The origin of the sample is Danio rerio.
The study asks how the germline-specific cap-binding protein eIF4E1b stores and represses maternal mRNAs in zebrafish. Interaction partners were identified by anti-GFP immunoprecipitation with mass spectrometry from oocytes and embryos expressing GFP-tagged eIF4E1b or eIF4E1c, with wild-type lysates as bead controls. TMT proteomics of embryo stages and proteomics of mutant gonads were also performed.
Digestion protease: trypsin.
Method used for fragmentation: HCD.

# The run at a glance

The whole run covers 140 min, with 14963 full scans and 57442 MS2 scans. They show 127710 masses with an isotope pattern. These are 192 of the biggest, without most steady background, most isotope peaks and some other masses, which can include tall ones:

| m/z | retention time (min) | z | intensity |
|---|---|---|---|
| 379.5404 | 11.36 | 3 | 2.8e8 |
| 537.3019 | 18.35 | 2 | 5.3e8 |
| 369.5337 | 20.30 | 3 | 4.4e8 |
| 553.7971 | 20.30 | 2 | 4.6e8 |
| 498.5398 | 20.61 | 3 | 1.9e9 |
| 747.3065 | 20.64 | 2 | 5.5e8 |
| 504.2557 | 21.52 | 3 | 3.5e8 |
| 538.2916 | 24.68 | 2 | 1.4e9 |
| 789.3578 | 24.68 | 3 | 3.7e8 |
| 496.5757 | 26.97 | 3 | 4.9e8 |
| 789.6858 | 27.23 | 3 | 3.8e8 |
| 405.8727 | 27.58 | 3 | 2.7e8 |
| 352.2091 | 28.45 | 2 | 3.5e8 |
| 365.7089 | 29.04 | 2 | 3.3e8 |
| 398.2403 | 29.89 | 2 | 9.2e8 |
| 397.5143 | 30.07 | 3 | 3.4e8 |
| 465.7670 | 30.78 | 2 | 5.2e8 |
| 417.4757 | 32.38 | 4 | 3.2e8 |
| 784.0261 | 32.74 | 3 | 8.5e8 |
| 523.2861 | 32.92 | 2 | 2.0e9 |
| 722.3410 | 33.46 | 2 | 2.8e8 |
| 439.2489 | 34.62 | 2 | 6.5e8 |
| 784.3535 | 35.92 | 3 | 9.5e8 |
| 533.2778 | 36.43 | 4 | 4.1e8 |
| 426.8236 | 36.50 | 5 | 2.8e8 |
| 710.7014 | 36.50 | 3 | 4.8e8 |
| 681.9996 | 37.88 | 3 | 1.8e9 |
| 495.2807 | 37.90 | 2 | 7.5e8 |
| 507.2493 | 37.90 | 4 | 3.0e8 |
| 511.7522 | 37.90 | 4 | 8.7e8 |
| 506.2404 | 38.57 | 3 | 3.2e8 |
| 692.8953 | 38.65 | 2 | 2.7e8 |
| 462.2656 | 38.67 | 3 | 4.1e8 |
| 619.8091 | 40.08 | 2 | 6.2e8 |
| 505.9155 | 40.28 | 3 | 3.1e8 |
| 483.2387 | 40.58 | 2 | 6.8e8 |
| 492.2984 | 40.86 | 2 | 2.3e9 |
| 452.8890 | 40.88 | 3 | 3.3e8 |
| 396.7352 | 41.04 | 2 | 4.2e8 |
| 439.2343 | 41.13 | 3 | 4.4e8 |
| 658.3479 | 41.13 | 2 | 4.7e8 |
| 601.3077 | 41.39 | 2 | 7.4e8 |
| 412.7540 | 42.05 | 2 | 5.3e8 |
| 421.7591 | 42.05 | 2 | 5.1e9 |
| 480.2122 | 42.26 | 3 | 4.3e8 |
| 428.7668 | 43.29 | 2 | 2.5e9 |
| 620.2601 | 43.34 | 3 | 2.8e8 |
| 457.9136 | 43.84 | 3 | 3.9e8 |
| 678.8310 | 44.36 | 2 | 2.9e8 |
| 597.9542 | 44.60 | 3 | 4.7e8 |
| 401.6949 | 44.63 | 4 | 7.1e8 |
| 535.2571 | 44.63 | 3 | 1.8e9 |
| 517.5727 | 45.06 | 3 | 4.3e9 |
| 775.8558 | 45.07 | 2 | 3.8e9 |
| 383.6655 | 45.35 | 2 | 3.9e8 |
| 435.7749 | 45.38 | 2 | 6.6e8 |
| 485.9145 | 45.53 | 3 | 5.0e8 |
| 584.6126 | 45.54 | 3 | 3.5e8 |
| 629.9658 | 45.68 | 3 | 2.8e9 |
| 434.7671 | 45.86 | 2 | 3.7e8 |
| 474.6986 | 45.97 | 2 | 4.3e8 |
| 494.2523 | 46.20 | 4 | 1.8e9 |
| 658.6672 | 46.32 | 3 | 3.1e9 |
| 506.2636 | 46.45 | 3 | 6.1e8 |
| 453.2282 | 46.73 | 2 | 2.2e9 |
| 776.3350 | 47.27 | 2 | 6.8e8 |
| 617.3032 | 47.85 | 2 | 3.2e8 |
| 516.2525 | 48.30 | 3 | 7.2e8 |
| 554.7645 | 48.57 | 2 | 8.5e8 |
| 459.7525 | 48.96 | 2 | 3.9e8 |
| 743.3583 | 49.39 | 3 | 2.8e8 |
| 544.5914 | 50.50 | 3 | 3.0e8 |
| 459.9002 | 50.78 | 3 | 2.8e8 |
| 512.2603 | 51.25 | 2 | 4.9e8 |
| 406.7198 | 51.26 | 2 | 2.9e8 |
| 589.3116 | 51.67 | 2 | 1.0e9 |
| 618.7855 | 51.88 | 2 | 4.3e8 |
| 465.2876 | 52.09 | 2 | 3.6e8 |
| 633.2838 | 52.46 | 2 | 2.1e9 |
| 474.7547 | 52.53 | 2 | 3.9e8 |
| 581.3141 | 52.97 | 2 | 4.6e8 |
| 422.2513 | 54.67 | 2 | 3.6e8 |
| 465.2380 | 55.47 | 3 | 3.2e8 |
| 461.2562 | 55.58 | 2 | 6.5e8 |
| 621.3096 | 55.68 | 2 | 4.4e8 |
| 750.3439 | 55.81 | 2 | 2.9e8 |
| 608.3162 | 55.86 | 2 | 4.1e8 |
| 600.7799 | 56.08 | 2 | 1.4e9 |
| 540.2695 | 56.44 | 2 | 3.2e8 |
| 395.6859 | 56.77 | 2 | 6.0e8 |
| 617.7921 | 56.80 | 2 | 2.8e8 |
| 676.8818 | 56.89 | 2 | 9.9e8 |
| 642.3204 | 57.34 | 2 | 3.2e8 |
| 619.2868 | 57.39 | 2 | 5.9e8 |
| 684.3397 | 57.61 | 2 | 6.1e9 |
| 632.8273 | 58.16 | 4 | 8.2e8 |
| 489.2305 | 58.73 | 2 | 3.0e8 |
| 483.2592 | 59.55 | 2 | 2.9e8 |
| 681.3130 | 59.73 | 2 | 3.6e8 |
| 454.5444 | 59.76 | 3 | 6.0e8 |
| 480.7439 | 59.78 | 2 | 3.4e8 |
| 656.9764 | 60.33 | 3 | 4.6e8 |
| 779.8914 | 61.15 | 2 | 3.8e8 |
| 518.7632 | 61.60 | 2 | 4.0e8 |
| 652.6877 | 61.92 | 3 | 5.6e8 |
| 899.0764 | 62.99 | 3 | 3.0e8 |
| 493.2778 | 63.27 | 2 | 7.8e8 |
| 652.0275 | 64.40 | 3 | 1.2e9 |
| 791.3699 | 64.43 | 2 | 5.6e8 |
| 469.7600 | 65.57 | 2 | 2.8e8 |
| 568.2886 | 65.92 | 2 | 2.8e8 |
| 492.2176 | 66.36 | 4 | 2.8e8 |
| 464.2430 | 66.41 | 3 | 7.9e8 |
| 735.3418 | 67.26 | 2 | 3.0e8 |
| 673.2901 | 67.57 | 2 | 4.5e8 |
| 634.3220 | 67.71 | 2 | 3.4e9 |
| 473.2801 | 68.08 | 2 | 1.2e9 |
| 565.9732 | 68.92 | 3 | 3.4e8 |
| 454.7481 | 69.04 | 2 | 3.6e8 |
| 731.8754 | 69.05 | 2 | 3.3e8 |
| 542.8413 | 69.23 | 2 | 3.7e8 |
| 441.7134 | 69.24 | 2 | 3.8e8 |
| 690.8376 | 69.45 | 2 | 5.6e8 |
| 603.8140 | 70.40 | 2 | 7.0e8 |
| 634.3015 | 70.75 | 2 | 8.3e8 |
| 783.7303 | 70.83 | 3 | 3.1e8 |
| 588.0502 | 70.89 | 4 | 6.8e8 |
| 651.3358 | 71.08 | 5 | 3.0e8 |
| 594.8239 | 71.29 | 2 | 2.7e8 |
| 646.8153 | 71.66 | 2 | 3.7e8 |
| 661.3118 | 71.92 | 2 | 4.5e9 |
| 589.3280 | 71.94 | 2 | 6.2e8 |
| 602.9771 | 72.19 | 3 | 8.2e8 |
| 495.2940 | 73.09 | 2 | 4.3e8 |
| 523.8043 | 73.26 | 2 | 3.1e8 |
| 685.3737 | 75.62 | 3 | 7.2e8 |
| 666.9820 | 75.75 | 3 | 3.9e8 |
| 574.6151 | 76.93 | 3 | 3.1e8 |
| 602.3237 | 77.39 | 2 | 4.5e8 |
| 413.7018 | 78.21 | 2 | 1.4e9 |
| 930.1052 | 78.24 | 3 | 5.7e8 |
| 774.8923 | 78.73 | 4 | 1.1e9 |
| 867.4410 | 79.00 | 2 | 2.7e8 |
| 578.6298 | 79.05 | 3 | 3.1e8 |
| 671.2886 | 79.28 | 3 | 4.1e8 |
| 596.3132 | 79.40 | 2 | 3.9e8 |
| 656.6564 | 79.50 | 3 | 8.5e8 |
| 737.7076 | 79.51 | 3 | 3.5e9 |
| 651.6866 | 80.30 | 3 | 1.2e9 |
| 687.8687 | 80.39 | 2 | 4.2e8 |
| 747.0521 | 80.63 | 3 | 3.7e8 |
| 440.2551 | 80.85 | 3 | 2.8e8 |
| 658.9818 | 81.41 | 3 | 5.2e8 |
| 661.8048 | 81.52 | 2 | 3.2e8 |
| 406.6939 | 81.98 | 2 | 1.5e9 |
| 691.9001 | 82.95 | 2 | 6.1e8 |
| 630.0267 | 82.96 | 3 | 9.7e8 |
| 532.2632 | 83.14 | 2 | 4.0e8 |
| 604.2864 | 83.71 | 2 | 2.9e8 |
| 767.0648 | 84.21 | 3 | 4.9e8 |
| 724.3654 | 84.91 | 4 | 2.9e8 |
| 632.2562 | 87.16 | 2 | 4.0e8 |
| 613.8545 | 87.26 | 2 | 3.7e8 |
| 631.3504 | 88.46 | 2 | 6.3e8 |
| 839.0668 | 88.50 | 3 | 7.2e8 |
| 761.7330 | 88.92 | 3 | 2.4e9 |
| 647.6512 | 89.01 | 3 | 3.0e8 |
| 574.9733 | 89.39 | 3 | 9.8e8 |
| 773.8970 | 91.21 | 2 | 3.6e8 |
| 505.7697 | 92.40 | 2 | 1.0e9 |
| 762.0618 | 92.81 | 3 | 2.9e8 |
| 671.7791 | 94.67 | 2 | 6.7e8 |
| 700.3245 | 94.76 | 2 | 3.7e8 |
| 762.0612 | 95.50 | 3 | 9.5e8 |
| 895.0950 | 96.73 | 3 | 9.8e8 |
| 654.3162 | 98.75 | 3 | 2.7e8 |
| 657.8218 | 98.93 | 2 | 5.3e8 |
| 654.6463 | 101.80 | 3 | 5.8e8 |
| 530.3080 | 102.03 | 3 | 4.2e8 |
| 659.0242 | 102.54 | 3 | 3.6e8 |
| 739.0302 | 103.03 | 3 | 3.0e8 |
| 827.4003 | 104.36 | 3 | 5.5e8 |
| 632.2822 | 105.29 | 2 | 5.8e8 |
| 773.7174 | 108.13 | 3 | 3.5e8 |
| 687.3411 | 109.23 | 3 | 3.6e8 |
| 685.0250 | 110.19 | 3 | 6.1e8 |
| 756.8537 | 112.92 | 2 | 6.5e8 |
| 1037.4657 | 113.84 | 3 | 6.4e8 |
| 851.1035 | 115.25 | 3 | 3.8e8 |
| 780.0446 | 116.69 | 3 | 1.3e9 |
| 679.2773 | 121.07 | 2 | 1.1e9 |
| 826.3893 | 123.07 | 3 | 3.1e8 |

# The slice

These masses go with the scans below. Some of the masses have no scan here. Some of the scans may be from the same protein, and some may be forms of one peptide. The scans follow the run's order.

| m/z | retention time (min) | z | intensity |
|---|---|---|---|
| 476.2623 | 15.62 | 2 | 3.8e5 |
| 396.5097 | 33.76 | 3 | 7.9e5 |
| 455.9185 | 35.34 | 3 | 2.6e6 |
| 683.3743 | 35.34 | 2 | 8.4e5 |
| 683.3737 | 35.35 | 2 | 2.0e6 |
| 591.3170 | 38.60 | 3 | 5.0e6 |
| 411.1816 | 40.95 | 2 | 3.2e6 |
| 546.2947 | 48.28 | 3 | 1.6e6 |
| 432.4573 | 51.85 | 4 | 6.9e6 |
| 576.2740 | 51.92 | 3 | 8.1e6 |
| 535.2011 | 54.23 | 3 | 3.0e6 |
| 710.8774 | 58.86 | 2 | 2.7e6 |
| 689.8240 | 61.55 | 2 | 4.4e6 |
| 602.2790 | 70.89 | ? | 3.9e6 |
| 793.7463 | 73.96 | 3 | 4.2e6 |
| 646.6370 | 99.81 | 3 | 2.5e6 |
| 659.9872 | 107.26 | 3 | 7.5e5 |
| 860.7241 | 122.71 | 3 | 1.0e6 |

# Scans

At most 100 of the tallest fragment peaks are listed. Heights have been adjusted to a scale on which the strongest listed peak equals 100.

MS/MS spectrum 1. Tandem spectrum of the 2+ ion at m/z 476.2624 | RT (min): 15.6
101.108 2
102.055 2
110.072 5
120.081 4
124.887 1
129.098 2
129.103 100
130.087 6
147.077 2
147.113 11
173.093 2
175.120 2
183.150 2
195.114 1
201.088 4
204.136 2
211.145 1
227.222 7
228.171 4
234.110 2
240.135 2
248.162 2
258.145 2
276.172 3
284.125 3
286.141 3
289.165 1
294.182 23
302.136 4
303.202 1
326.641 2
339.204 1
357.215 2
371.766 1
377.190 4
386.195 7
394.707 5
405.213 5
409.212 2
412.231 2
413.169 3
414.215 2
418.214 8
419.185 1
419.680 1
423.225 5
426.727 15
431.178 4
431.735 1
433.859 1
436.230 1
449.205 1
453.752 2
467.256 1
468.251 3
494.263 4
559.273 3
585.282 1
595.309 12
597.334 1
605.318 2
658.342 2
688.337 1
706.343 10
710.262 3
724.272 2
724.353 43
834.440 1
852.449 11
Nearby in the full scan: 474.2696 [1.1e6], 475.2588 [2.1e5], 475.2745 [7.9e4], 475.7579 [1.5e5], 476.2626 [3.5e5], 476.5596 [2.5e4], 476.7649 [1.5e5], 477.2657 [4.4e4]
Leading candidate: VKETAEFK - very high, 99%
Assignments: [(101.108, "imm. K"), (102.055, "imm. E"), (120.081, "imm. F"), (129.103, "y1-H2O"), (130.087, "y1-NH3"), (147.113, "y1"), (173.093, "int(TA)"), (201.088, "int(AE)"), (211.145, "b2-NH3"), (228.171, "b2"), (240.135, "int(KE-H2O)"), (258.145, "int(KE)"), (276.172, "y2-H2O"), (284.125, "int(ETA-H2O)"), (294.182, "y2"), (302.136, "int(ETA)"), (339.204, "b3-H2O"), (357.215, "b3"), (405.213, "y3-H2O"), (418.214, "y7-NH3 2+"), (423.225, "y3"), (426.727, "y7 2+"), (431.178, "int(ETAE)"), (449.205, "int(TAEF)"), (467.256, "p-H2O 2+"), (494.263, "y4"), (595.309, "y5"), (658.342, "b6"), (706.343, "y6-H2O"), (724.353, "y6"), (834.440, "y7-H2O"), (852.449, "y7")]

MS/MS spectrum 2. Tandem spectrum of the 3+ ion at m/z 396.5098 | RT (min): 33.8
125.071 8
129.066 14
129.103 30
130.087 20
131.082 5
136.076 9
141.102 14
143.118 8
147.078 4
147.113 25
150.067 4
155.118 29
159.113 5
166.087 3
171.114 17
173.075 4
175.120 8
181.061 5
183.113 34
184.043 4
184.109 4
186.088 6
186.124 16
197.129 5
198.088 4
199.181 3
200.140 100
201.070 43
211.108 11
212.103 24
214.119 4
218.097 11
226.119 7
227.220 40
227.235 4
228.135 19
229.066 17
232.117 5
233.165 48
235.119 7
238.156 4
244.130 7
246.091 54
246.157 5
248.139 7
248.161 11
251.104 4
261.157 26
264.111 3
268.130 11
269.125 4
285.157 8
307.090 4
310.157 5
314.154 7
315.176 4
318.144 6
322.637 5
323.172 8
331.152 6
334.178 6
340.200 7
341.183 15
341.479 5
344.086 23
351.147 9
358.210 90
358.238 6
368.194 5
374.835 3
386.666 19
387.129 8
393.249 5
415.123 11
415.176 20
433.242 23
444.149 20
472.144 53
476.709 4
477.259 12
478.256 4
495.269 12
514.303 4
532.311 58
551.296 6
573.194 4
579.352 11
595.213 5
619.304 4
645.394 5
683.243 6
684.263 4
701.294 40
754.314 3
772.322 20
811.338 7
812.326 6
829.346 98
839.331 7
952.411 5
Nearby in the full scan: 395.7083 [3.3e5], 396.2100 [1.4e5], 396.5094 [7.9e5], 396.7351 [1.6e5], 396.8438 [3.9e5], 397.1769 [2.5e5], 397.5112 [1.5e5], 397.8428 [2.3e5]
Leading candidate: MNIGAGC[+45.9877]HPNK - high, 90%
Assignments: [(129.103, "y1-H2O"), (130.087, "y1-NH3"), (131.082, "y2 2+"), (147.113, "y1"), (186.088, "int(GAG)"), (218.097, "a2"), (229.066, "b2-NH3"), (244.130, "y2-NH3"), (246.091, "b2"), (248.139, "y4 2+"), (261.157, "y2"), (285.157, "int(NIG)"), (322.637, "y5 2+"), (340.200, "y3-H2O"), (341.183, "y3-NH3"), (344.086, "int(GC[+45.9877]H)"), (351.147, "y6 2+"), (358.210, "y3"), (386.666, "y7 2+"), (415.123, "int(AGC[+45.9877]H)"), (415.176, "y8 2+"), (477.259, "y4-H2O"), (495.269, "y4"), (684.263, "y6-NH3"), (701.294, "y6"), (772.322, "y7"), (812.326, "y8-NH3"), (829.346, "y8")]

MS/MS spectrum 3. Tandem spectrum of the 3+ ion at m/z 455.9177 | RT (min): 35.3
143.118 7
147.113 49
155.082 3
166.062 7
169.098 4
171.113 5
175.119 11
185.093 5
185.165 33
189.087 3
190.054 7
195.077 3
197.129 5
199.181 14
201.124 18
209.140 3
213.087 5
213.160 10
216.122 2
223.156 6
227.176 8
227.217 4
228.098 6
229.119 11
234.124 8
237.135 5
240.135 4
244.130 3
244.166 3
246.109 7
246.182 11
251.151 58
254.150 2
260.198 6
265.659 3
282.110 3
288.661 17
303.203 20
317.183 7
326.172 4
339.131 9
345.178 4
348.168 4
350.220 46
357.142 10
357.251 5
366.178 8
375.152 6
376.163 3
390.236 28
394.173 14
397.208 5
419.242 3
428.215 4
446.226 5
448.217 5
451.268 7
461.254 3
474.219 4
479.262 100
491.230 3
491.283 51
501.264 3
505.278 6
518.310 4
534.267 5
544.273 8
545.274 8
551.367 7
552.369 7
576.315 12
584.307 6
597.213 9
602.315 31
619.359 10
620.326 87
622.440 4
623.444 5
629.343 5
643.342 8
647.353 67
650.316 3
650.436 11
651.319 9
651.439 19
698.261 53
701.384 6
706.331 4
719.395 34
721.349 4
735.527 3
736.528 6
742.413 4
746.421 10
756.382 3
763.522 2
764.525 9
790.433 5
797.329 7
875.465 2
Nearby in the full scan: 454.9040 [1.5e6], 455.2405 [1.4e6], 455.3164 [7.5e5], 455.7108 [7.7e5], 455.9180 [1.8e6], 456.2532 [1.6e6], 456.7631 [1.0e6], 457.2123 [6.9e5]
Leading candidate: LHVEPAVETSGVK - very high, 99%
Assignments: [(143.118, "int(AV-CO)"), (147.113, "y1"), (169.098, "int(PA)"), (171.113, "int(AV)"), (189.087, "int(TS)"), (201.124, "int(VE-CO)"), (209.140, "int(HV-CO)"), (223.156, "a2"), (228.098, "int(TSG-H2O)"), (229.119, "int(VE)"), (237.135, "int(HV)"), (240.135, "b4 2+"), (244.130, "int(SGV)"), (246.109, "int(TSG)"), (246.182, "y2"), (251.151, "b2"), (288.661, "b5 2+"), (303.203, "y3"), (326.172, "int(VEP)"), (345.178, "int(TSGV)"), (348.168, "int(HVE-H2O)"), (350.220, "b3"), (366.178, "int(HVE)"), (375.152, "int(ETSG)"), (390.236, "y4"), (397.208, "int(VEPA)"), (451.268, "a4"), (461.254, "b4-H2O"), (479.262, "b4"), (491.283, "y5"), (576.315, "b5"), (602.315, "y6-H2O"), (619.359, "a6"), (620.326, "y6"), (629.343, "b6-H2O"), (647.353, "b6"), (701.384, "y7-H2O"), (719.395, "y7"), (746.421, "b7"), (790.433, "y8"), (875.465, "b8")]

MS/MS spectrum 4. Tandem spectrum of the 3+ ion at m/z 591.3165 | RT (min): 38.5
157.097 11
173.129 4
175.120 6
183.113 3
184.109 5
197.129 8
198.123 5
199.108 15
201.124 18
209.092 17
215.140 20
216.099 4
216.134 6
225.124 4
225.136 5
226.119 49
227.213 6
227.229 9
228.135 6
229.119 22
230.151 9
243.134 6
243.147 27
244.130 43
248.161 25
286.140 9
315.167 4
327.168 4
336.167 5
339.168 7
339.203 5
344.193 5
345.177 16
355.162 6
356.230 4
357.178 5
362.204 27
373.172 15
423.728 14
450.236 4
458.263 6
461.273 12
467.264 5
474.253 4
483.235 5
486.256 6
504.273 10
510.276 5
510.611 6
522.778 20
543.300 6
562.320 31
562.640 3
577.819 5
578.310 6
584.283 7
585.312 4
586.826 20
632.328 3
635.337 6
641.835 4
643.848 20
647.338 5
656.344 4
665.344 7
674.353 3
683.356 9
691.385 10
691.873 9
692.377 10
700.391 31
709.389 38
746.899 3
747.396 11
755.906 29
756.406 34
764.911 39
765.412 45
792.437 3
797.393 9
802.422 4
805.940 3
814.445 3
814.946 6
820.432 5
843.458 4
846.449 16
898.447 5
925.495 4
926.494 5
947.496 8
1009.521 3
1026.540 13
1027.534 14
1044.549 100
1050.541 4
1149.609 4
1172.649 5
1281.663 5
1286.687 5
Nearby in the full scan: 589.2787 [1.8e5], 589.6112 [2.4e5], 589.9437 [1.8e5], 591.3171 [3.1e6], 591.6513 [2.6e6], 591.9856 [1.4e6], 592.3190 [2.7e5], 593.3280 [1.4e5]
Leading candidate: SGVELNKPTHFTVNTK - very high, 99%
Assignments: [(157.097, "int(GV)"), (173.129, "int(TV-CO)"), (183.113, "int(TV-H2O)"), (199.108, "int(PT)"), (201.124, "int(TV)"), (215.140, "int(EL-CO)"), (216.099, "int(NT)"), (216.134, "a3"), (225.124, "int(EL-H2O)"), (226.119, "b3-H2O"), (228.135, "int(LN)"), (229.119, "int(VE)"), (230.151, "y2-H2O"), (243.134, "int(EL)"), (243.147, "int(NK)"), (244.130, "b3"), (248.161, "y2"), (286.140, "int(GVE)"), (315.167, "int(TVN)"), (336.167, "int(PTH)"), (339.168, "int(ELN-H2O)"), (344.193, "y3-H2O"), (345.177, "y3-NH3"), (355.162, "b4-H2O"), (356.230, "int(LNK)"), (357.178, "int(ELN)"), (362.204, "y3"), (373.172, "b4"), (423.728, "y7 2+"), (458.263, "a5"), (461.273, "y4"), (474.253, "y8 2+"), (483.235, "int(PTHF)"), (486.256, "b5"), (510.276, "y13 3+"), (510.611, "y13 3+ iso1"), (522.778, "y9 2+"), (543.300, "y14 3+"), (562.320, "y5"), (577.819, "y10-H2O 2+"), (578.310, "y10-NH3 2+"), (584.283, "int(PTHFT)"), (585.312, "p-H2O 3+"), (586.826, "y10 2+"), (635.337, "y11-NH3 2+"), (643.848, "y11 2+"), (647.338, "b12-H2O 2+"), (656.344, "b12 2+"), (683.356, "int(PTHFTV)"), (691.385, "y6-H2O"), (691.873, "y12-NH3 2+"), (692.377, "y12-NH3 2+ iso1"), (700.391, "y12 2+"), (709.389, "y6"), (755.906, "y13-H2O 2+"), (756.406, "y13-H2O 2+ iso1"), (764.911, "y13 2+"), (765.412, "y13 2+ iso1"), (814.445, "y14 2+"), (814.946, "y14 2+ iso1"), (846.449, "y7"), (926.494, "b9"), (947.496, "y8"), (1026.540, "y9-H2O"), (1027.534, "y9-H2O iso1"), (1044.549, "y9"), (1172.649, "y10"), (1286.687, "y11")]

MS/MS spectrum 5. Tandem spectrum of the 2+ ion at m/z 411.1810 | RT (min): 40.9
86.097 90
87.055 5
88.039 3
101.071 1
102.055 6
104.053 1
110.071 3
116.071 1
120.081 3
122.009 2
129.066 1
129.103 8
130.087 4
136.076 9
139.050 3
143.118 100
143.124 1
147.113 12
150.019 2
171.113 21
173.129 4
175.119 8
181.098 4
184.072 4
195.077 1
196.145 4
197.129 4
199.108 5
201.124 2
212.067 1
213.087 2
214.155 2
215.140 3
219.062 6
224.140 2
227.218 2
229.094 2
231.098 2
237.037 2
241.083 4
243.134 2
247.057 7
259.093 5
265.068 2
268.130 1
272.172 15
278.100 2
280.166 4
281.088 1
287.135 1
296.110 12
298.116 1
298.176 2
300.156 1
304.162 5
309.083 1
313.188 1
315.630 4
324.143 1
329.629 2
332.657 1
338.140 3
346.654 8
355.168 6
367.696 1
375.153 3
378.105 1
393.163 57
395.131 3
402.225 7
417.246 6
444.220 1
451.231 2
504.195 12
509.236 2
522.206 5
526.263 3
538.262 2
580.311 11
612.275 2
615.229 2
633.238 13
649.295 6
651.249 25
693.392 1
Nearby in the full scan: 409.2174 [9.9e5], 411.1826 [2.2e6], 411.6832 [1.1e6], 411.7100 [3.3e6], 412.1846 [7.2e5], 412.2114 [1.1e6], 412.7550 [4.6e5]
Leading candidate: GLEEPC[+45.9877]K - high, 90%
Assignments: [(86.097, "imm. L/I"), (102.055, "imm. E"), (129.103, "y1-H2O"), (130.087, "y1-NH3"), (143.118, "a2"), (147.113, "y1"), (171.113, "b2"), (215.140, "int(LE-CO)"), (219.062, "int(PC[+45.9877]-CO)"), (231.098, "int(EE-CO)"), (241.083, "int(EE-H2O)"), (243.134, "int(LE)"), (247.057, "int(PC[+45.9877])"), (259.093, "int(EE)"), (278.100, "y2-H2O"), (296.110, "y2"), (300.156, "b3"), (375.153, "y3-H2O"), (393.163, "y3"), (504.195, "y4-H2O"), (522.206, "y4"), (633.238, "y5-H2O"), (651.249, "y5")]

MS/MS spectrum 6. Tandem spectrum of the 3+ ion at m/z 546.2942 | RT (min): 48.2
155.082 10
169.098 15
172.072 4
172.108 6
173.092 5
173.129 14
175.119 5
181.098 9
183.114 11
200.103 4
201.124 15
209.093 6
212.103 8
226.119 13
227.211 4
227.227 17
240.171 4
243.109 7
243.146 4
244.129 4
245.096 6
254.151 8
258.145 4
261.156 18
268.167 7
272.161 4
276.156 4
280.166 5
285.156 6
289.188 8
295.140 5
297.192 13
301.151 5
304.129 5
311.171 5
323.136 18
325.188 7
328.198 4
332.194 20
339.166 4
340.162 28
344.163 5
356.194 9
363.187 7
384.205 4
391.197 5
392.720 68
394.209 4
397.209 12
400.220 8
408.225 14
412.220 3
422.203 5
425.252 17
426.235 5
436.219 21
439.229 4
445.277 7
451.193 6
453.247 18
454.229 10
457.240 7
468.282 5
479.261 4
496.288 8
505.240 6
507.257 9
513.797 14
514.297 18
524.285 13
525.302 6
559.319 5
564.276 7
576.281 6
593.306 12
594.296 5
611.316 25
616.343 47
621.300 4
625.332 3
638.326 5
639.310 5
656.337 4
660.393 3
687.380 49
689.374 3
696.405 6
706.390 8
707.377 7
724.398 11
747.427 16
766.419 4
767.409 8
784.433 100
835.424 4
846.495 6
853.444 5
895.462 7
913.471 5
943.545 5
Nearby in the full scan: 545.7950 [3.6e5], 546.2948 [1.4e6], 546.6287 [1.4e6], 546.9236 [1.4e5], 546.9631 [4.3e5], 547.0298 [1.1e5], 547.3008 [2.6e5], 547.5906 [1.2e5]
Leading candidate: VTAQGPGLEPAGNIANK - very high, 99%
Assignments: [(155.082, "int(GP)"), (169.098, "int(PA)"), (172.072, "int(GN)"), (172.108, "int(AQ-CO)"), (173.092, "int(TA)"), (173.129, "a2"), (183.114, "b2-H2O"), (200.103, "int(AQ)"), (201.124, "b2"), (212.103, "int(GPG)"), (226.119, "int(PAG)"), (243.109, "int(AGN)"), (243.146, "y2-H2O"), (244.129, "y2-NH3"), (254.151, "b3-H2O"), (261.156, "y2"), (268.167, "int(PGL)"), (272.161, "b3"), (280.166, "y5 2+"), (285.156, "int(GNI)"), (301.151, "int(TAQ)"), (325.188, "int(GPGL)"), (332.194, "y3"), (340.162, "int(QGPG)"), (356.194, "int(AGNI)"), (384.205, "y8-NH3 2+"), (392.720, "y8 2+"), (397.209, "int(PGLE)"), (400.220, "b4"), (439.229, "b5-H2O"), (445.277, "y4"), (453.247, "int(PAGNI)"), (457.240, "b5"), (524.285, "int(PAGNIA)"), (559.319, "y5"), (593.306, "b7-H2O"), (611.316, "b7"), (616.343, "y6"), (687.380, "y7"), (696.405, "a8"), (706.390, "b8-H2O"), (707.377, "b8-NH3"), (724.398, "b8"), (767.409, "y8-NH3"), (784.433, "y8"), (853.444, "b9"), (895.462, "y9-H2O"), (913.471, "y9")]

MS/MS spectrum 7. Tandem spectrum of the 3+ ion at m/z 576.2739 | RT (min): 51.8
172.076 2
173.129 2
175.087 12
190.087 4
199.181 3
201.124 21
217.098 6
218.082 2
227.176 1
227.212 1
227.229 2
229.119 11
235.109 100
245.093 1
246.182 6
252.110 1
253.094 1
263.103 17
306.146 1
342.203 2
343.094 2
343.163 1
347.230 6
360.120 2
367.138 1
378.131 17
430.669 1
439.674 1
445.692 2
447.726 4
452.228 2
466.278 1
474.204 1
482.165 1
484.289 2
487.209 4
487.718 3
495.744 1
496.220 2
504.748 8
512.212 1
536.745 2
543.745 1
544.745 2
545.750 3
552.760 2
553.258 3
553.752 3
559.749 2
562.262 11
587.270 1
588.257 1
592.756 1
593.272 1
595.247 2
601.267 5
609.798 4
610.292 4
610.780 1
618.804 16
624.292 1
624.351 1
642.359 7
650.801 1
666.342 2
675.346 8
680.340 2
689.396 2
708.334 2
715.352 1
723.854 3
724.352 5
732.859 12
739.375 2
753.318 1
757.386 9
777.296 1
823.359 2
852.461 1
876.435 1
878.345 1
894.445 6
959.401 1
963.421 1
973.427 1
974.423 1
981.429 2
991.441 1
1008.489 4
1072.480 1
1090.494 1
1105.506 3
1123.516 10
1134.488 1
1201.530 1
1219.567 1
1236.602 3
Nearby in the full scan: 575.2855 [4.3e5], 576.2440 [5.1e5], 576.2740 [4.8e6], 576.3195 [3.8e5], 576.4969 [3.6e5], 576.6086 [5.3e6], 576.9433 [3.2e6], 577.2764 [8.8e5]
Leading candidate: DFDIIDNHDGTHTVK - very high, 99%
Assignments: [(173.129, "int(TV-CO)"), (199.181, "int(II-CO)"), (201.124, "int(TV)"), (227.176, "int(II)"), (229.119, "int(DI)"), (235.109, "a2"), (245.093, "b2-H2O"), (246.182, "y2"), (252.110, "int(NH)"), (253.094, "int(HD)"), (263.103, "b2"), (342.203, "int(DII)"), (343.163, "int(IDN)"), (347.230, "y3"), (360.120, "b3-H2O"), (367.138, "int(DNH)"), (378.131, "b3"), (447.726, "y8 2+"), (466.278, "y4-H2O"), (482.165, "int(DNHD)"), (484.289, "y4"), (495.744, "y9-H2O 2+"), (504.748, "y9 2+"), (553.258, "y10-H2O 2+"), (553.752, "y10-NH3 2+"), (562.262, "y10 2+"), (609.798, "y11-H2O 2+"), (610.292, "y11-NH3 2+"), (618.804, "y11 2+"), (624.351, "y6-H2O"), (642.359, "y6"), (666.342, "y12-H2O 2+"), (675.346, "y12 2+"), (723.854, "y13-H2O 2+"), (724.352, "y13-NH3 2+"), (732.859, "y13 2+"), (739.375, "y7-H2O"), (757.386, "y7"), (876.435, "y8-H2O"), (894.445, "y8"), (1008.489, "y9"), (1105.506, "y10-H2O"), (1123.516, "y10"), (1219.567, "y11-NH3"), (1236.602, "y11")]

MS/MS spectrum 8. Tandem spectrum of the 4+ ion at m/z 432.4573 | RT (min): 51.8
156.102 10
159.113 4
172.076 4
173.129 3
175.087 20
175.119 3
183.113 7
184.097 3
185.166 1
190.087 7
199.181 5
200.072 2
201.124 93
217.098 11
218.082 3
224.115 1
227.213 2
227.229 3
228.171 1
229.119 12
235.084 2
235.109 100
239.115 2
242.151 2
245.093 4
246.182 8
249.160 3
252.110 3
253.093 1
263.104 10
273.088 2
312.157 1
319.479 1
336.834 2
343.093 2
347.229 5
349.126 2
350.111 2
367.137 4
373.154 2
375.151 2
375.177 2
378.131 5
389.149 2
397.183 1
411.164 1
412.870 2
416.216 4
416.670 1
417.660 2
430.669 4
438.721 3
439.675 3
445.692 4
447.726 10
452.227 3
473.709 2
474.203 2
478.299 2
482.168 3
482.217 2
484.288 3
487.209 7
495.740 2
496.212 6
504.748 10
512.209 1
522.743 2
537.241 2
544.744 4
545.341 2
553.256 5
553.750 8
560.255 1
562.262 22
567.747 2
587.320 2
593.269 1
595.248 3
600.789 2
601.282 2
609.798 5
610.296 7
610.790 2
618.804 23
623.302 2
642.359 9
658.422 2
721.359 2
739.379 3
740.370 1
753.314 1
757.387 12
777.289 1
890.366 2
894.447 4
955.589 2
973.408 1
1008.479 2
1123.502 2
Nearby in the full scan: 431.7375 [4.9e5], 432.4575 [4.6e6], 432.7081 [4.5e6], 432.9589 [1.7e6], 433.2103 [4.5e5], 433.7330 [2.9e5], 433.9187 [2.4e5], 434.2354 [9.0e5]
Same neutral mass as scan 7, at another charge and at about the same time. Shared peaks include that scan's y6, y7, y8, y8 2+, y9, y9 2+, y10 2+ and y11 2+.
Leading candidate: DFDIIDNHDGTHTVK - very high, 99%
Assignments: [(173.129, "int(TV-CO)"), (183.113, "int(TV-H2O)"), (201.124, "int(TV)"), (224.115, "int(NH-CO)"), (228.171, "y2-H2O"), (229.119, "int(DI)"), (235.109, "a2"), (239.115, "int(TH)"), (245.093, "b2-H2O"), (246.182, "y2"), (252.110, "int(NH)"), (253.093, "int(HD)"), (263.104, "b2"), (336.834, "y9 3+"), (347.229, "y3"), (367.137, "int(DNH)"), (375.177, "y10 3+"), (378.131, "b3"), (397.183, "int(GTHT)"), (411.164, "int(HDGT)"), (412.870, "y11 3+"), (438.721, "y8-H2O 2+"), (447.726, "y8 2+"), (482.168, "int(DNHD)"), (484.288, "y4"), (495.740, "y9-H2O 2+"), (504.748, "y9 2+"), (553.256, "y10-H2O 2+"), (553.750, "y10-NH3 2+"), (562.262, "y10 2+"), (609.798, "y11-H2O 2+"), (610.296, "y11-NH3 2+"), (618.804, "y11 2+"), (642.359, "y6"), (739.379, "y7-H2O"), (757.387, "y7"), (894.447, "y8"), (1008.479, "y9")]

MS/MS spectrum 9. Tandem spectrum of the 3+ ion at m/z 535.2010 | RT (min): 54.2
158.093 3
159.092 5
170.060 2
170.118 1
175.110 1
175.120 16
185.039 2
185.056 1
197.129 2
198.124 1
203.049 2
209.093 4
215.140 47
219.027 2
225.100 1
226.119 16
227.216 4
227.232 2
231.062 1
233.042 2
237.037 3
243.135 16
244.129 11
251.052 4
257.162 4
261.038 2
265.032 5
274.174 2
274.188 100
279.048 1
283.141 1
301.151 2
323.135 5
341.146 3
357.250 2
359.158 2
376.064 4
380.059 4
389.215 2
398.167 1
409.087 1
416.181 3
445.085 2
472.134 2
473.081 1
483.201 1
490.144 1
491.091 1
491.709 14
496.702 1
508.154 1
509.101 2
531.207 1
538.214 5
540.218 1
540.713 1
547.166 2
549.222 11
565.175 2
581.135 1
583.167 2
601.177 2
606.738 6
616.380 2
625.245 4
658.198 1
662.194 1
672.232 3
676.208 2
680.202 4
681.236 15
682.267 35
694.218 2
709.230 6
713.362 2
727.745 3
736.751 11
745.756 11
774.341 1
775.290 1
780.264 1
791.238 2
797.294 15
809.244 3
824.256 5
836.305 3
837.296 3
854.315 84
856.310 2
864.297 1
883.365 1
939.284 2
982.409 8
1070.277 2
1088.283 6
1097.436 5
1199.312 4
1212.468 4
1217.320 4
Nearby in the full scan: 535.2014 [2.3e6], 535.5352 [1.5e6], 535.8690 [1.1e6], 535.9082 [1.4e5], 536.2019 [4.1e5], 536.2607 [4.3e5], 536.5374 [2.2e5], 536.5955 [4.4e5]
Leading candidate: IEC[+45.9877]DDKGDGSC[+45.9877]DVR - high, 90%
Assignments: [(158.093, "y1-NH3"), (175.120, "y1"), (215.140, "a2"), (219.027, "int(SC[+45.9877]-H2O)"), (231.062, "int(DD)"), (237.037, "int(SC[+45.9877])"), (243.135, "b2"), (244.129, "int(DK)"), (251.052, "int(EC[+45.9877]-CO)"), (257.162, "y2-NH3"), (261.038, "int(EC[+45.9877]-H2O)"), (265.032, "int(C[+45.9877]D)"), (274.188, "y2"), (279.048, "int(EC[+45.9877])"), (301.151, "int(DKG)"), (359.158, "int(DDK)"), (380.059, "int(C[+45.9877]DD)"), (389.215, "y3"), (409.087, "int(DGSC[+45.9877])"), (416.181, "int(DDKG)"), (483.201, "y9-NH3 2+"), (491.709, "y9 2+"), (508.154, "int(C[+45.9877]DDK)"), (509.101, "int(EC[+45.9877]DD)"), (538.214, "y4"), (540.218, "y10-H2O 2+"), (540.713, "y10-NH3 2+"), (549.222, "y10 2+"), (606.738, "y11 2+"), (625.245, "y5"), (672.232, "y12-H2O 2+"), (681.236, "y12 2+"), (682.267, "y6"), (736.751, "y13-H2O 2+"), (745.756, "y13 2+"), (780.264, "y7-NH3"), (797.294, "y7"), (836.305, "y8-H2O"), (837.296, "y8-NH3"), (854.315, "y8"), (982.409, "y9"), (1097.436, "y10"), (1212.468, "y11")]

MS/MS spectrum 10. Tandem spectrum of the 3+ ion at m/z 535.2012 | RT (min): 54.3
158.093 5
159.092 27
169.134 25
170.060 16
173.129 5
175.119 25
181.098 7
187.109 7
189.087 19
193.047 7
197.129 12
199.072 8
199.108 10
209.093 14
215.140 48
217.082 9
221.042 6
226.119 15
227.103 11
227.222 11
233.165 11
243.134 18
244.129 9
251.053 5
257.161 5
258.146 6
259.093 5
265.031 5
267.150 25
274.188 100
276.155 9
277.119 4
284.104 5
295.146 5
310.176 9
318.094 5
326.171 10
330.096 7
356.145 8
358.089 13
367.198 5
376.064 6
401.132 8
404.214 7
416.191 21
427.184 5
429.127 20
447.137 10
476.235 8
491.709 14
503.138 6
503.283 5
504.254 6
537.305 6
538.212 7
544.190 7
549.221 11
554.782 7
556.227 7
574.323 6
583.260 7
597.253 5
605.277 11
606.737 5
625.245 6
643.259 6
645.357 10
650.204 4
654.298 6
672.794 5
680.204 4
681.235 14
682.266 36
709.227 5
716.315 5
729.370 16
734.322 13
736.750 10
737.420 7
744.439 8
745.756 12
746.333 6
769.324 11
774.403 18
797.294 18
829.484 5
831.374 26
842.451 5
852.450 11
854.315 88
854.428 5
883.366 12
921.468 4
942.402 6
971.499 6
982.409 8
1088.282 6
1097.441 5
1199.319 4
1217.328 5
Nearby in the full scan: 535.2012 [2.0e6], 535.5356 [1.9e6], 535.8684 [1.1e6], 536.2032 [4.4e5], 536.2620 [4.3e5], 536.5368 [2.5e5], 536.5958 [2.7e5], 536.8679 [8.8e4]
Same precursor as scan 9 and at about the same time. Recurring here: scan 9's y8, y9, y9 2+, y10, y10 2+, y11 2+, y12 2+ and y13 2+.
Leading candidate: IEC[+45.9877]DDKGDGSC[+45.9877]DVR - high, 90%
Assignments: [(158.093, "y1-NH3"), (175.119, "y1"), (215.140, "a2"), (243.134, "b2"), (257.161, "y2-NH3"), (274.188, "y2"), (491.709, "y9 2+"), (538.212, "y4"), (549.221, "y10 2+"), (606.737, "y11 2+"), (625.245, "y5"), (681.235, "y12 2+"), (682.266, "y6"), (736.750, "y13-H2O 2+"), (745.756, "y13 2+"), (797.294, "y7"), (854.315, "y8"), (982.409, "y9"), (1097.441, "y10")]

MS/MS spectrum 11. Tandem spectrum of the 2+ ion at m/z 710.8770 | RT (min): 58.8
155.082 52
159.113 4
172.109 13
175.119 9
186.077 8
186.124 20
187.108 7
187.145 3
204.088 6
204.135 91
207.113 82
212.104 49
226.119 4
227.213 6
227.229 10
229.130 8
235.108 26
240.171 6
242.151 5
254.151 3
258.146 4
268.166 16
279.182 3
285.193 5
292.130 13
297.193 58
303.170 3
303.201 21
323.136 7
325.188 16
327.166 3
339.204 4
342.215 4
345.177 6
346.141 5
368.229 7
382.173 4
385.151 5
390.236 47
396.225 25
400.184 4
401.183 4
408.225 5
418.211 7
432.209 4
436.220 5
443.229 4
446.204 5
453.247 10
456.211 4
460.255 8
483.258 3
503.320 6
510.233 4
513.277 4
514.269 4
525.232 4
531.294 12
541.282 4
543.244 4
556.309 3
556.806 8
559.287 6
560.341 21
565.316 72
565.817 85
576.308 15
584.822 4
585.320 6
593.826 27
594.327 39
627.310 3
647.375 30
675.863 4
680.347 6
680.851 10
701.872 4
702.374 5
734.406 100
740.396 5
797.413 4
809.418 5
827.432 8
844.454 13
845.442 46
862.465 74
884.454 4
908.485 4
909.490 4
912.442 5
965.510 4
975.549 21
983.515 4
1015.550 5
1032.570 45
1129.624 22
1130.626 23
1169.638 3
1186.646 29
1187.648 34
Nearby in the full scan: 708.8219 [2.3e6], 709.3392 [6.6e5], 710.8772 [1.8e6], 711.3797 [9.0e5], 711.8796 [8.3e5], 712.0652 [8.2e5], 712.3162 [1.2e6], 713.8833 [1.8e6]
Leading candidate: AYGPGLQSSGLSVGK - very high, 99%
Assignments: [(155.082, "int(GP)"), (186.124, "y2-H2O"), (187.108, "y2-NH3"), (204.135, "y2"), (207.113, "a2"), (212.104, "int(GPG)"), (235.108, "b2"), (242.151, "int(LQ)"), (258.146, "int(SGL)"), (268.166, "int(PGL)"), (285.193, "y3-H2O"), (292.130, "b3"), (303.201, "y3"), (325.188, "int(GPGL)"), (345.177, "int(SSGL)"), (390.236, "y4"), (396.225, "int(PGLQ)"), (418.211, "a5"), (446.204, "b5"), (483.258, "int(PGLQS)"), (503.320, "y5"), (531.294, "a6"), (541.282, "b6-H2O"), (556.309, "y12-H2O 2+"), (556.806, "y12-NH3 2+"), (559.287, "b6"), (560.341, "y6"), (565.316, "y12 2+"), (565.817, "y12 2+ iso1"), (584.822, "y13-H2O 2+"), (585.320, "y13-H2O 2+ iso1"), (593.826, "y13 2+"), (594.327, "y13 2+ iso1"), (647.375, "y7"), (701.872, "p-H2O 2+"), (702.374, "p-H2O 2+ iso1"), (734.406, "y8"), (844.454, "y9-H2O"), (845.442, "y9-NH3"), (862.465, "y9"), (975.549, "y10"), (1015.550, "y11-NH3"), (1032.570, "y11"), (1129.624, "y12"), (1130.626, "y12 iso1"), (1186.646, "y13"), (1187.648, "y13 iso1")]

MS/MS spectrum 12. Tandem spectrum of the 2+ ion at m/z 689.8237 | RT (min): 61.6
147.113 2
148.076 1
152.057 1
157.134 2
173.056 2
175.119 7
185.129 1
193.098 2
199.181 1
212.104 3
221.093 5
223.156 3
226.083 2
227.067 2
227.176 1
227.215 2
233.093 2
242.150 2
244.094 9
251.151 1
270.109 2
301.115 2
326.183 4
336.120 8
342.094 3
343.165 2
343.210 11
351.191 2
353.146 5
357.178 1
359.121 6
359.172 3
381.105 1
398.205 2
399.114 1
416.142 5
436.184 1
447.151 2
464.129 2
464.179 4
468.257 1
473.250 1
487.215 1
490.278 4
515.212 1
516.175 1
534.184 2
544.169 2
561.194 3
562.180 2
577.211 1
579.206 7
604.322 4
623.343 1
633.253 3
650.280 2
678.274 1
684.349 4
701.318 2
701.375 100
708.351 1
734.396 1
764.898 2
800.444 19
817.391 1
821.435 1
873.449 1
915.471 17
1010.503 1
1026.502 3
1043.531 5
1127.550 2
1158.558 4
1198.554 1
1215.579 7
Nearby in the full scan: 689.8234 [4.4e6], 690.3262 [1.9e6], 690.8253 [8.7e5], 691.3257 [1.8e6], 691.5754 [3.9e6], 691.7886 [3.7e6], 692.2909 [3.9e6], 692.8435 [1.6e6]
Leading candidate: YGDQDVPNFPAR - very high, 99%
Assignments: [(173.056, "int(GD)"), (175.119, "y1"), (193.098, "a2"), (212.104, "int(PN)"), (221.093, "b2"), (244.094, "int(DQ)"), (301.115, "int(GDQ)"), (326.183, "y3-NH3"), (336.120, "b3"), (343.165, "int(QDV)"), (343.210, "y3"), (351.191, "y6 2+"), (359.121, "int(DQD)"), (359.172, "int(PNF)"), (416.142, "int(GDQD)"), (436.184, "a4"), (447.151, "b4-NH3"), (464.179, "b4"), (473.250, "y4-NH3"), (490.278, "y4"), (561.194, "b5-H2O"), (562.180, "b5-NH3"), (579.206, "b5"), (604.322, "y5"), (650.280, "a6"), (678.274, "b6"), (684.349, "y6-NH3"), (701.375, "y6"), (800.444, "y7"), (915.471, "y8"), (1026.502, "y9-NH3"), (1043.531, "y9"), (1158.558, "y10"), (1198.554, "y11-NH3"), (1215.579, "y11")]

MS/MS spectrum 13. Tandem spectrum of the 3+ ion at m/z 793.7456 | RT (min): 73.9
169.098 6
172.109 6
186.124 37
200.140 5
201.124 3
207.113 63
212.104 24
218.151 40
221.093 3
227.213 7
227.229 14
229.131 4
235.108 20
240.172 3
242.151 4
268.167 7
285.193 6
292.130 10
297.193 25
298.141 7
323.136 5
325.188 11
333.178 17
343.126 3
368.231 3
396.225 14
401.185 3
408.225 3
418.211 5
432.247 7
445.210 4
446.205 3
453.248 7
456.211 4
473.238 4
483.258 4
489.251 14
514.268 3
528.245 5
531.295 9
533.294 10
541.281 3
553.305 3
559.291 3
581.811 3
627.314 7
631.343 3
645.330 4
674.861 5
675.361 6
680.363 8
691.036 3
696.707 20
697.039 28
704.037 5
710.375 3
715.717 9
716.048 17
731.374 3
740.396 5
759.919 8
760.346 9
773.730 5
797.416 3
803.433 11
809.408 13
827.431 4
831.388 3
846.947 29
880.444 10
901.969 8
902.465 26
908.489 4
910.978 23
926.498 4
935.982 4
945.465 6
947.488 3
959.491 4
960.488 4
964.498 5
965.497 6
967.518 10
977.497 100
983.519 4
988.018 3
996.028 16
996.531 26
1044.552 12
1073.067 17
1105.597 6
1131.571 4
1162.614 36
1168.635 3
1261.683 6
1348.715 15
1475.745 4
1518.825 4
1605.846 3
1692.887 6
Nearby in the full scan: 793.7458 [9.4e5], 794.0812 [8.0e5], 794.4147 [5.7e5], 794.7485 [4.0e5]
Relative to scan 11, the neutral mass is about 958.48 Da heavier. The peaks in common include scan 11's b2, b3, b5 and b6. Moved by the same mass: scan 11's y2 to 1162.614 (y11 here), y3 to 1261.683 (y12 here), y4 to 1348.715 (y13 here), y6 to 1518.825 (y15 here), y7 to 1605.846 (y16 here).
Leading candidate: AYGPGLQSSGLSVGKPAEFTVDAK - very high, 99%
Assignments: [(169.098, "int(PA)"), (186.124, "int(GK)"), (200.140, "y2-H2O"), (201.124, "y2-NH3"), (207.113, "a2"), (212.104, "int(GPG)"), (218.151, "y2"), (221.093, "int(YG)"), (235.108, "b2"), (242.151, "int(LQ)"), (268.167, "int(PGL)"), (285.193, "int(VGK)"), (292.130, "b3"), (297.193, "int(KPA)"), (298.141, "int(PAE)"), (325.188, "int(GPGL)"), (333.178, "y3"), (396.225, "int(PGLQ)"), (418.211, "a5"), (432.247, "y4"), (445.210, "int(PAEF)"), (446.205, "b5"), (483.258, "int(PGLQS)"), (489.251, "y9 2+"), (531.295, "a6"), (533.294, "y5"), (541.281, "b6-H2O"), (553.305, "y10 2+"), (559.291, "b6"), (581.811, "y11 2+"), (631.343, "y12 2+"), (645.330, "int(PAEFTV)"), (674.861, "y13 2+"), (675.361, "y13 2+ iso1"), (680.363, "y6"), (696.707, "y21 3+"), (697.039, "y21 3+ iso1"), (715.717, "y22 3+"), (716.048, "y22 3+ iso1"), (759.919, "y15 2+"), (803.433, "y16 2+"), (809.408, "y7"), (846.947, "y17 2+"), (880.444, "y8"), (901.969, "y18-H2O 2+"), (902.465, "y18-NH3 2+"), (910.978, "y18 2+"), (959.491, "y9-H2O"), (960.488, "y9-H2O iso1"), (965.497, "b20-H2O 2+"), (967.518, "y19 2+"), (977.497, "y9"), (996.028, "y20 2+"), (996.531, "y20 2+ iso1"), (1044.552, "y21 2+"), (1073.067, "y22 2+"), (1105.597, "y10"), (1162.614, "y11"), (1261.683, "y12"), (1348.715, "y13"), (1518.825, "y15"), (1605.846, "y16"), (1692.887, "y17")]

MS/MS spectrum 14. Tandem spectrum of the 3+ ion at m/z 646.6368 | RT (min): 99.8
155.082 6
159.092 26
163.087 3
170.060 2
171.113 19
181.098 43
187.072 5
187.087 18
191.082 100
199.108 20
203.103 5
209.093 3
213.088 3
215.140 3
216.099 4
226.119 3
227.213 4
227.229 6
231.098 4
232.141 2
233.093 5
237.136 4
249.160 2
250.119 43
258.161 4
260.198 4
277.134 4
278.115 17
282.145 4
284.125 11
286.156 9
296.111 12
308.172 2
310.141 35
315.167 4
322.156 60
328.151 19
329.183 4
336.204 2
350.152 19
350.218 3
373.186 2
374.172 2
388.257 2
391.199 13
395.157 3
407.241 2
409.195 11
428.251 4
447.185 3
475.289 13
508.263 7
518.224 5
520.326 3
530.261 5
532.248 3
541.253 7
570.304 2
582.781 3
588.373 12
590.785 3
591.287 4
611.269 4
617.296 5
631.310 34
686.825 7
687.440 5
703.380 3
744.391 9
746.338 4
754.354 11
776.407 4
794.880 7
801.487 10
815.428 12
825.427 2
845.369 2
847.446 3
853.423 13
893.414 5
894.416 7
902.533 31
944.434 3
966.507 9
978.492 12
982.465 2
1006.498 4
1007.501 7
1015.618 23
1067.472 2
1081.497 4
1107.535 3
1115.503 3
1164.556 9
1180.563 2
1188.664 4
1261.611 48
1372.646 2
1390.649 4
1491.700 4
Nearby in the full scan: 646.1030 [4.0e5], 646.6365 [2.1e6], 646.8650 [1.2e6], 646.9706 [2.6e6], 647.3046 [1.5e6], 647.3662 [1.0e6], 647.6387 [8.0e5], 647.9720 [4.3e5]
Leading candidate: YWPTEPGEYAVHVLC[+45.9877]K - high, 90%
Assignments: [(159.092, "imm. W"), (284.125, "int(EPG)"), (296.111, "y2"), (308.172, "int(AVH)"), (310.141, "int(PTE-H2O)"), (322.156, "a2"), (328.151, "int(PTE)"), (336.204, "int(VHV)"), (350.152, "b2"), (350.218, "int(HVL)"), (407.241, "int(AVHV)"), (409.195, "y3"), (447.185, "int(PGEY)"), (508.263, "y4"), (518.224, "int(PGEYA)"), (582.781, "y10 2+"), (611.269, "int(PTEPGE)"), (617.296, "int(PGEYAV)"), (631.310, "y11 2+"), (686.825, "y12-H2O 2+"), (744.391, "y6"), (794.880, "y14 2+"), (815.428, "y7"), (978.492, "y8"), (1107.535, "y9"), (1164.556, "y10"), (1261.611, "y11"), (1372.646, "y12-H2O"), (1390.649, "y12"), (1491.700, "y13")]
Probably co-isolated: NYLTNVISQLK, charge 2, m/z 646.86; its peaks: y2 260.198, b2 278.115, y3 388.257, b3 391.199, y4 475.289, y5 588.373, y6 687.440, y7 801.487, y8 902.533, y9 1015.618

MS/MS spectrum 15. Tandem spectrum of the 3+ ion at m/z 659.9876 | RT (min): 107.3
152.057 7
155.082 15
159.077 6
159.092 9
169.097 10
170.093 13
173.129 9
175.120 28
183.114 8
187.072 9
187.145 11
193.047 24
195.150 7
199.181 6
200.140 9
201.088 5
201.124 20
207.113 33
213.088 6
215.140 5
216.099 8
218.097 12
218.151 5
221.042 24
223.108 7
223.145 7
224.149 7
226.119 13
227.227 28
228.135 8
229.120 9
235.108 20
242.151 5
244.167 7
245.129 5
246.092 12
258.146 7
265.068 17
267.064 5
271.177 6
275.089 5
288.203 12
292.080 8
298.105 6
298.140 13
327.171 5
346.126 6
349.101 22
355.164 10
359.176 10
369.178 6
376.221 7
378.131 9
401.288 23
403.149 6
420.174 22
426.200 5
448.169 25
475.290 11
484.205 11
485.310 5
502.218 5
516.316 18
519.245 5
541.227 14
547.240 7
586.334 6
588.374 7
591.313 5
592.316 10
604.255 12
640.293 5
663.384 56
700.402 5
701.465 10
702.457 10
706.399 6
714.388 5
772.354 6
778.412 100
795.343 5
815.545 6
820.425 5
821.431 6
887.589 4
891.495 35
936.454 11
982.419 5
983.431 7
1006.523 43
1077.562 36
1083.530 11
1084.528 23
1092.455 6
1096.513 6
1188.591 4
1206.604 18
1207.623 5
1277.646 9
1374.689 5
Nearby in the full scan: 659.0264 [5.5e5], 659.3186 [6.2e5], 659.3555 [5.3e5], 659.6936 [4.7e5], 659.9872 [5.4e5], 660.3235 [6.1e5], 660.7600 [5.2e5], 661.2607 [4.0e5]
Leading candidate: C[+45.9877]AAGVVGPAEADIDFDIIR - high, 90%
Assignments: [(155.082, "int(GP)"), (159.077, "int(AD-CO)"), (169.097, "int(PA)"), (175.120, "y1"), (187.072, "int(AD)"), (193.047, "a2"), (201.088, "int(AE)"), (201.124, "int(DI-CO)"), (221.042, "b2"), (226.119, "int(GPA)"), (228.135, "int(AGV)"), (229.120, "int(DI)"), (271.177, "y2-NH3"), (288.203, "y2"), (292.080, "b3"), (298.140, "int(PAE)"), (349.101, "b4"), (355.164, "int(GPAE)"), (369.178, "int(PAEA)"), (378.131, "int(DFD)"), (401.288, "y3"), (420.174, "a5"), (448.169, "b5"), (484.205, "int(PAEAD)"), (516.316, "y4"), (519.245, "a6"), (547.240, "b6"), (604.255, "b7"), (663.384, "y5"), (772.354, "b9"), (778.412, "y6"), (891.495, "y7"), (1006.523, "y8"), (1077.562, "y9"), (1188.591, "y10-H2O"), (1206.604, "y10"), (1277.646, "y11"), (1374.689, "y12")]
Probably co-isolated: NMITGTSQADAALLIVSAAK, charge 3, m/z 659.03; its peaks: y2 218.151, b2 246.092, b3 359.176, y4 376.221, y5 475.290, y6 588.374

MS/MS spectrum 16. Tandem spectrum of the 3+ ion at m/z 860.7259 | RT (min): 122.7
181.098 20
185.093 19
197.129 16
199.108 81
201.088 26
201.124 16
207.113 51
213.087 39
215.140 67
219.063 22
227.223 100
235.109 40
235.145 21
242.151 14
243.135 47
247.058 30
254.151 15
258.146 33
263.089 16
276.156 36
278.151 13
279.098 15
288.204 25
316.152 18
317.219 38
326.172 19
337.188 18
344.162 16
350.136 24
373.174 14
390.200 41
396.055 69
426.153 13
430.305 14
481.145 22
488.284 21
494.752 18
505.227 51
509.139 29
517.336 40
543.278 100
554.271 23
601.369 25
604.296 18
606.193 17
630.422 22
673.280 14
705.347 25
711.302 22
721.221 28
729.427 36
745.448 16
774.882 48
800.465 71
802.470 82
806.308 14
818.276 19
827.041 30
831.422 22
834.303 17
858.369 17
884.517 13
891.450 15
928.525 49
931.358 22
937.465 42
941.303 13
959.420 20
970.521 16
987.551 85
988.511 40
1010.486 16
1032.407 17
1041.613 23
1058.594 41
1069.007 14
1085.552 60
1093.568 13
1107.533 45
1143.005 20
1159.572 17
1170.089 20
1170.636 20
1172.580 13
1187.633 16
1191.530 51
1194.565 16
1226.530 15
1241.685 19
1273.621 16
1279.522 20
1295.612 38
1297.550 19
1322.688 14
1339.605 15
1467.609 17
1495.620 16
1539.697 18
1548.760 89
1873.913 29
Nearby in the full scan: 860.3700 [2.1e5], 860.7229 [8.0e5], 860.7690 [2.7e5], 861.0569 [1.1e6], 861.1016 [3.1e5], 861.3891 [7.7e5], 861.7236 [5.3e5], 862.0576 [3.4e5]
Leading candidate: AYDPTYFTVDC[+45.9877]AEAGQGDISIGIK - high, 90%
Assignments: [(207.113, "a2"), (235.109, "b2"), (317.219, "y3"), (350.136, "b3"), (430.305, "y4"), (517.336, "y5"), (630.422, "y6"), (711.302, "b6"), (745.448, "y7"), (802.470, "y8"), (858.369, "b7"), (959.420, "b8"), (970.521, "y10-NH3"), (987.551, "y10"), (1058.594, "y11"), (1187.633, "y12")]
Probably co-isolated: LEGDSTELHDQIAELQAQIAELR, charge 3, m/z 860.43; its peaks: b2 243.135, y2 288.204, y4 488.284, y5 601.369, y6 729.427, y7 800.465, y8 928.525, y9 1041.613, y11 1241.685

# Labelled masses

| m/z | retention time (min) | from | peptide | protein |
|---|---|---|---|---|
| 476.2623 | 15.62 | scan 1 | VKETAEFK | flna |
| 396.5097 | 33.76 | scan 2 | MNIGAGC[+45.9877]HPNK | flna |
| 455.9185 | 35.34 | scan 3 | LHVEPAVETSGVK | flna |
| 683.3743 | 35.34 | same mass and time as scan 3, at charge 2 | LHVEPAVETSGVK | flna |
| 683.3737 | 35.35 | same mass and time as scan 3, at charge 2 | LHVEPAVETSGVK | flna |
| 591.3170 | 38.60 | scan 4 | SGVELNKPTHFTVNTK | flna |
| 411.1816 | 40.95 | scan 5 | GLEEPC[+45.9877]K | flna |
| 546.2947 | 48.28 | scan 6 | VTAQGPGLEPAGNIANK | flna |
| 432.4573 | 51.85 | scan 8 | DFDIIDNHDGTHTVK | flna |
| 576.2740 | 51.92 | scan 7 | DFDIIDNHDGTHTVK | flna |
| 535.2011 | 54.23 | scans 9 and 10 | IEC[+45.9877]DDKGDGSC[+45.9877]DVR | flna |
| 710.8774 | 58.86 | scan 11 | AYGPGLQSSGLSVGK | flna |
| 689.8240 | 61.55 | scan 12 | YGDQDVPNFPAR | flna |
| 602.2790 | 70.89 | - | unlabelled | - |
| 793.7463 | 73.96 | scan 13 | AYGPGLQSSGLSVGKPAEFTVDAK | flna |
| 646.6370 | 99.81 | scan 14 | YWPTEPGEYAVHVLC[+45.9877]K | flna |
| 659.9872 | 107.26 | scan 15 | C[+45.9877]AAGVVGPAEADIDFDIIR | flna |
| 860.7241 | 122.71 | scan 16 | AYDPTYFTVDC[+45.9877]AEAGQGDISIGIK | flna |

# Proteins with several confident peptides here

- Scans 1, 2, 3, 4, 5, 6, 7, 8, 9, 10, 11, 12, 13, 14, 15 and 16: 14 peptides of Filamin-A isoform X1 (flna, A0A8M3AYA1). These scans cover residues 386-402, 499-506, 526-532, 624-653, 681-704, 765-775, 790-832, 889-904, 926-940 and 1146-1170 of its 2552 residues.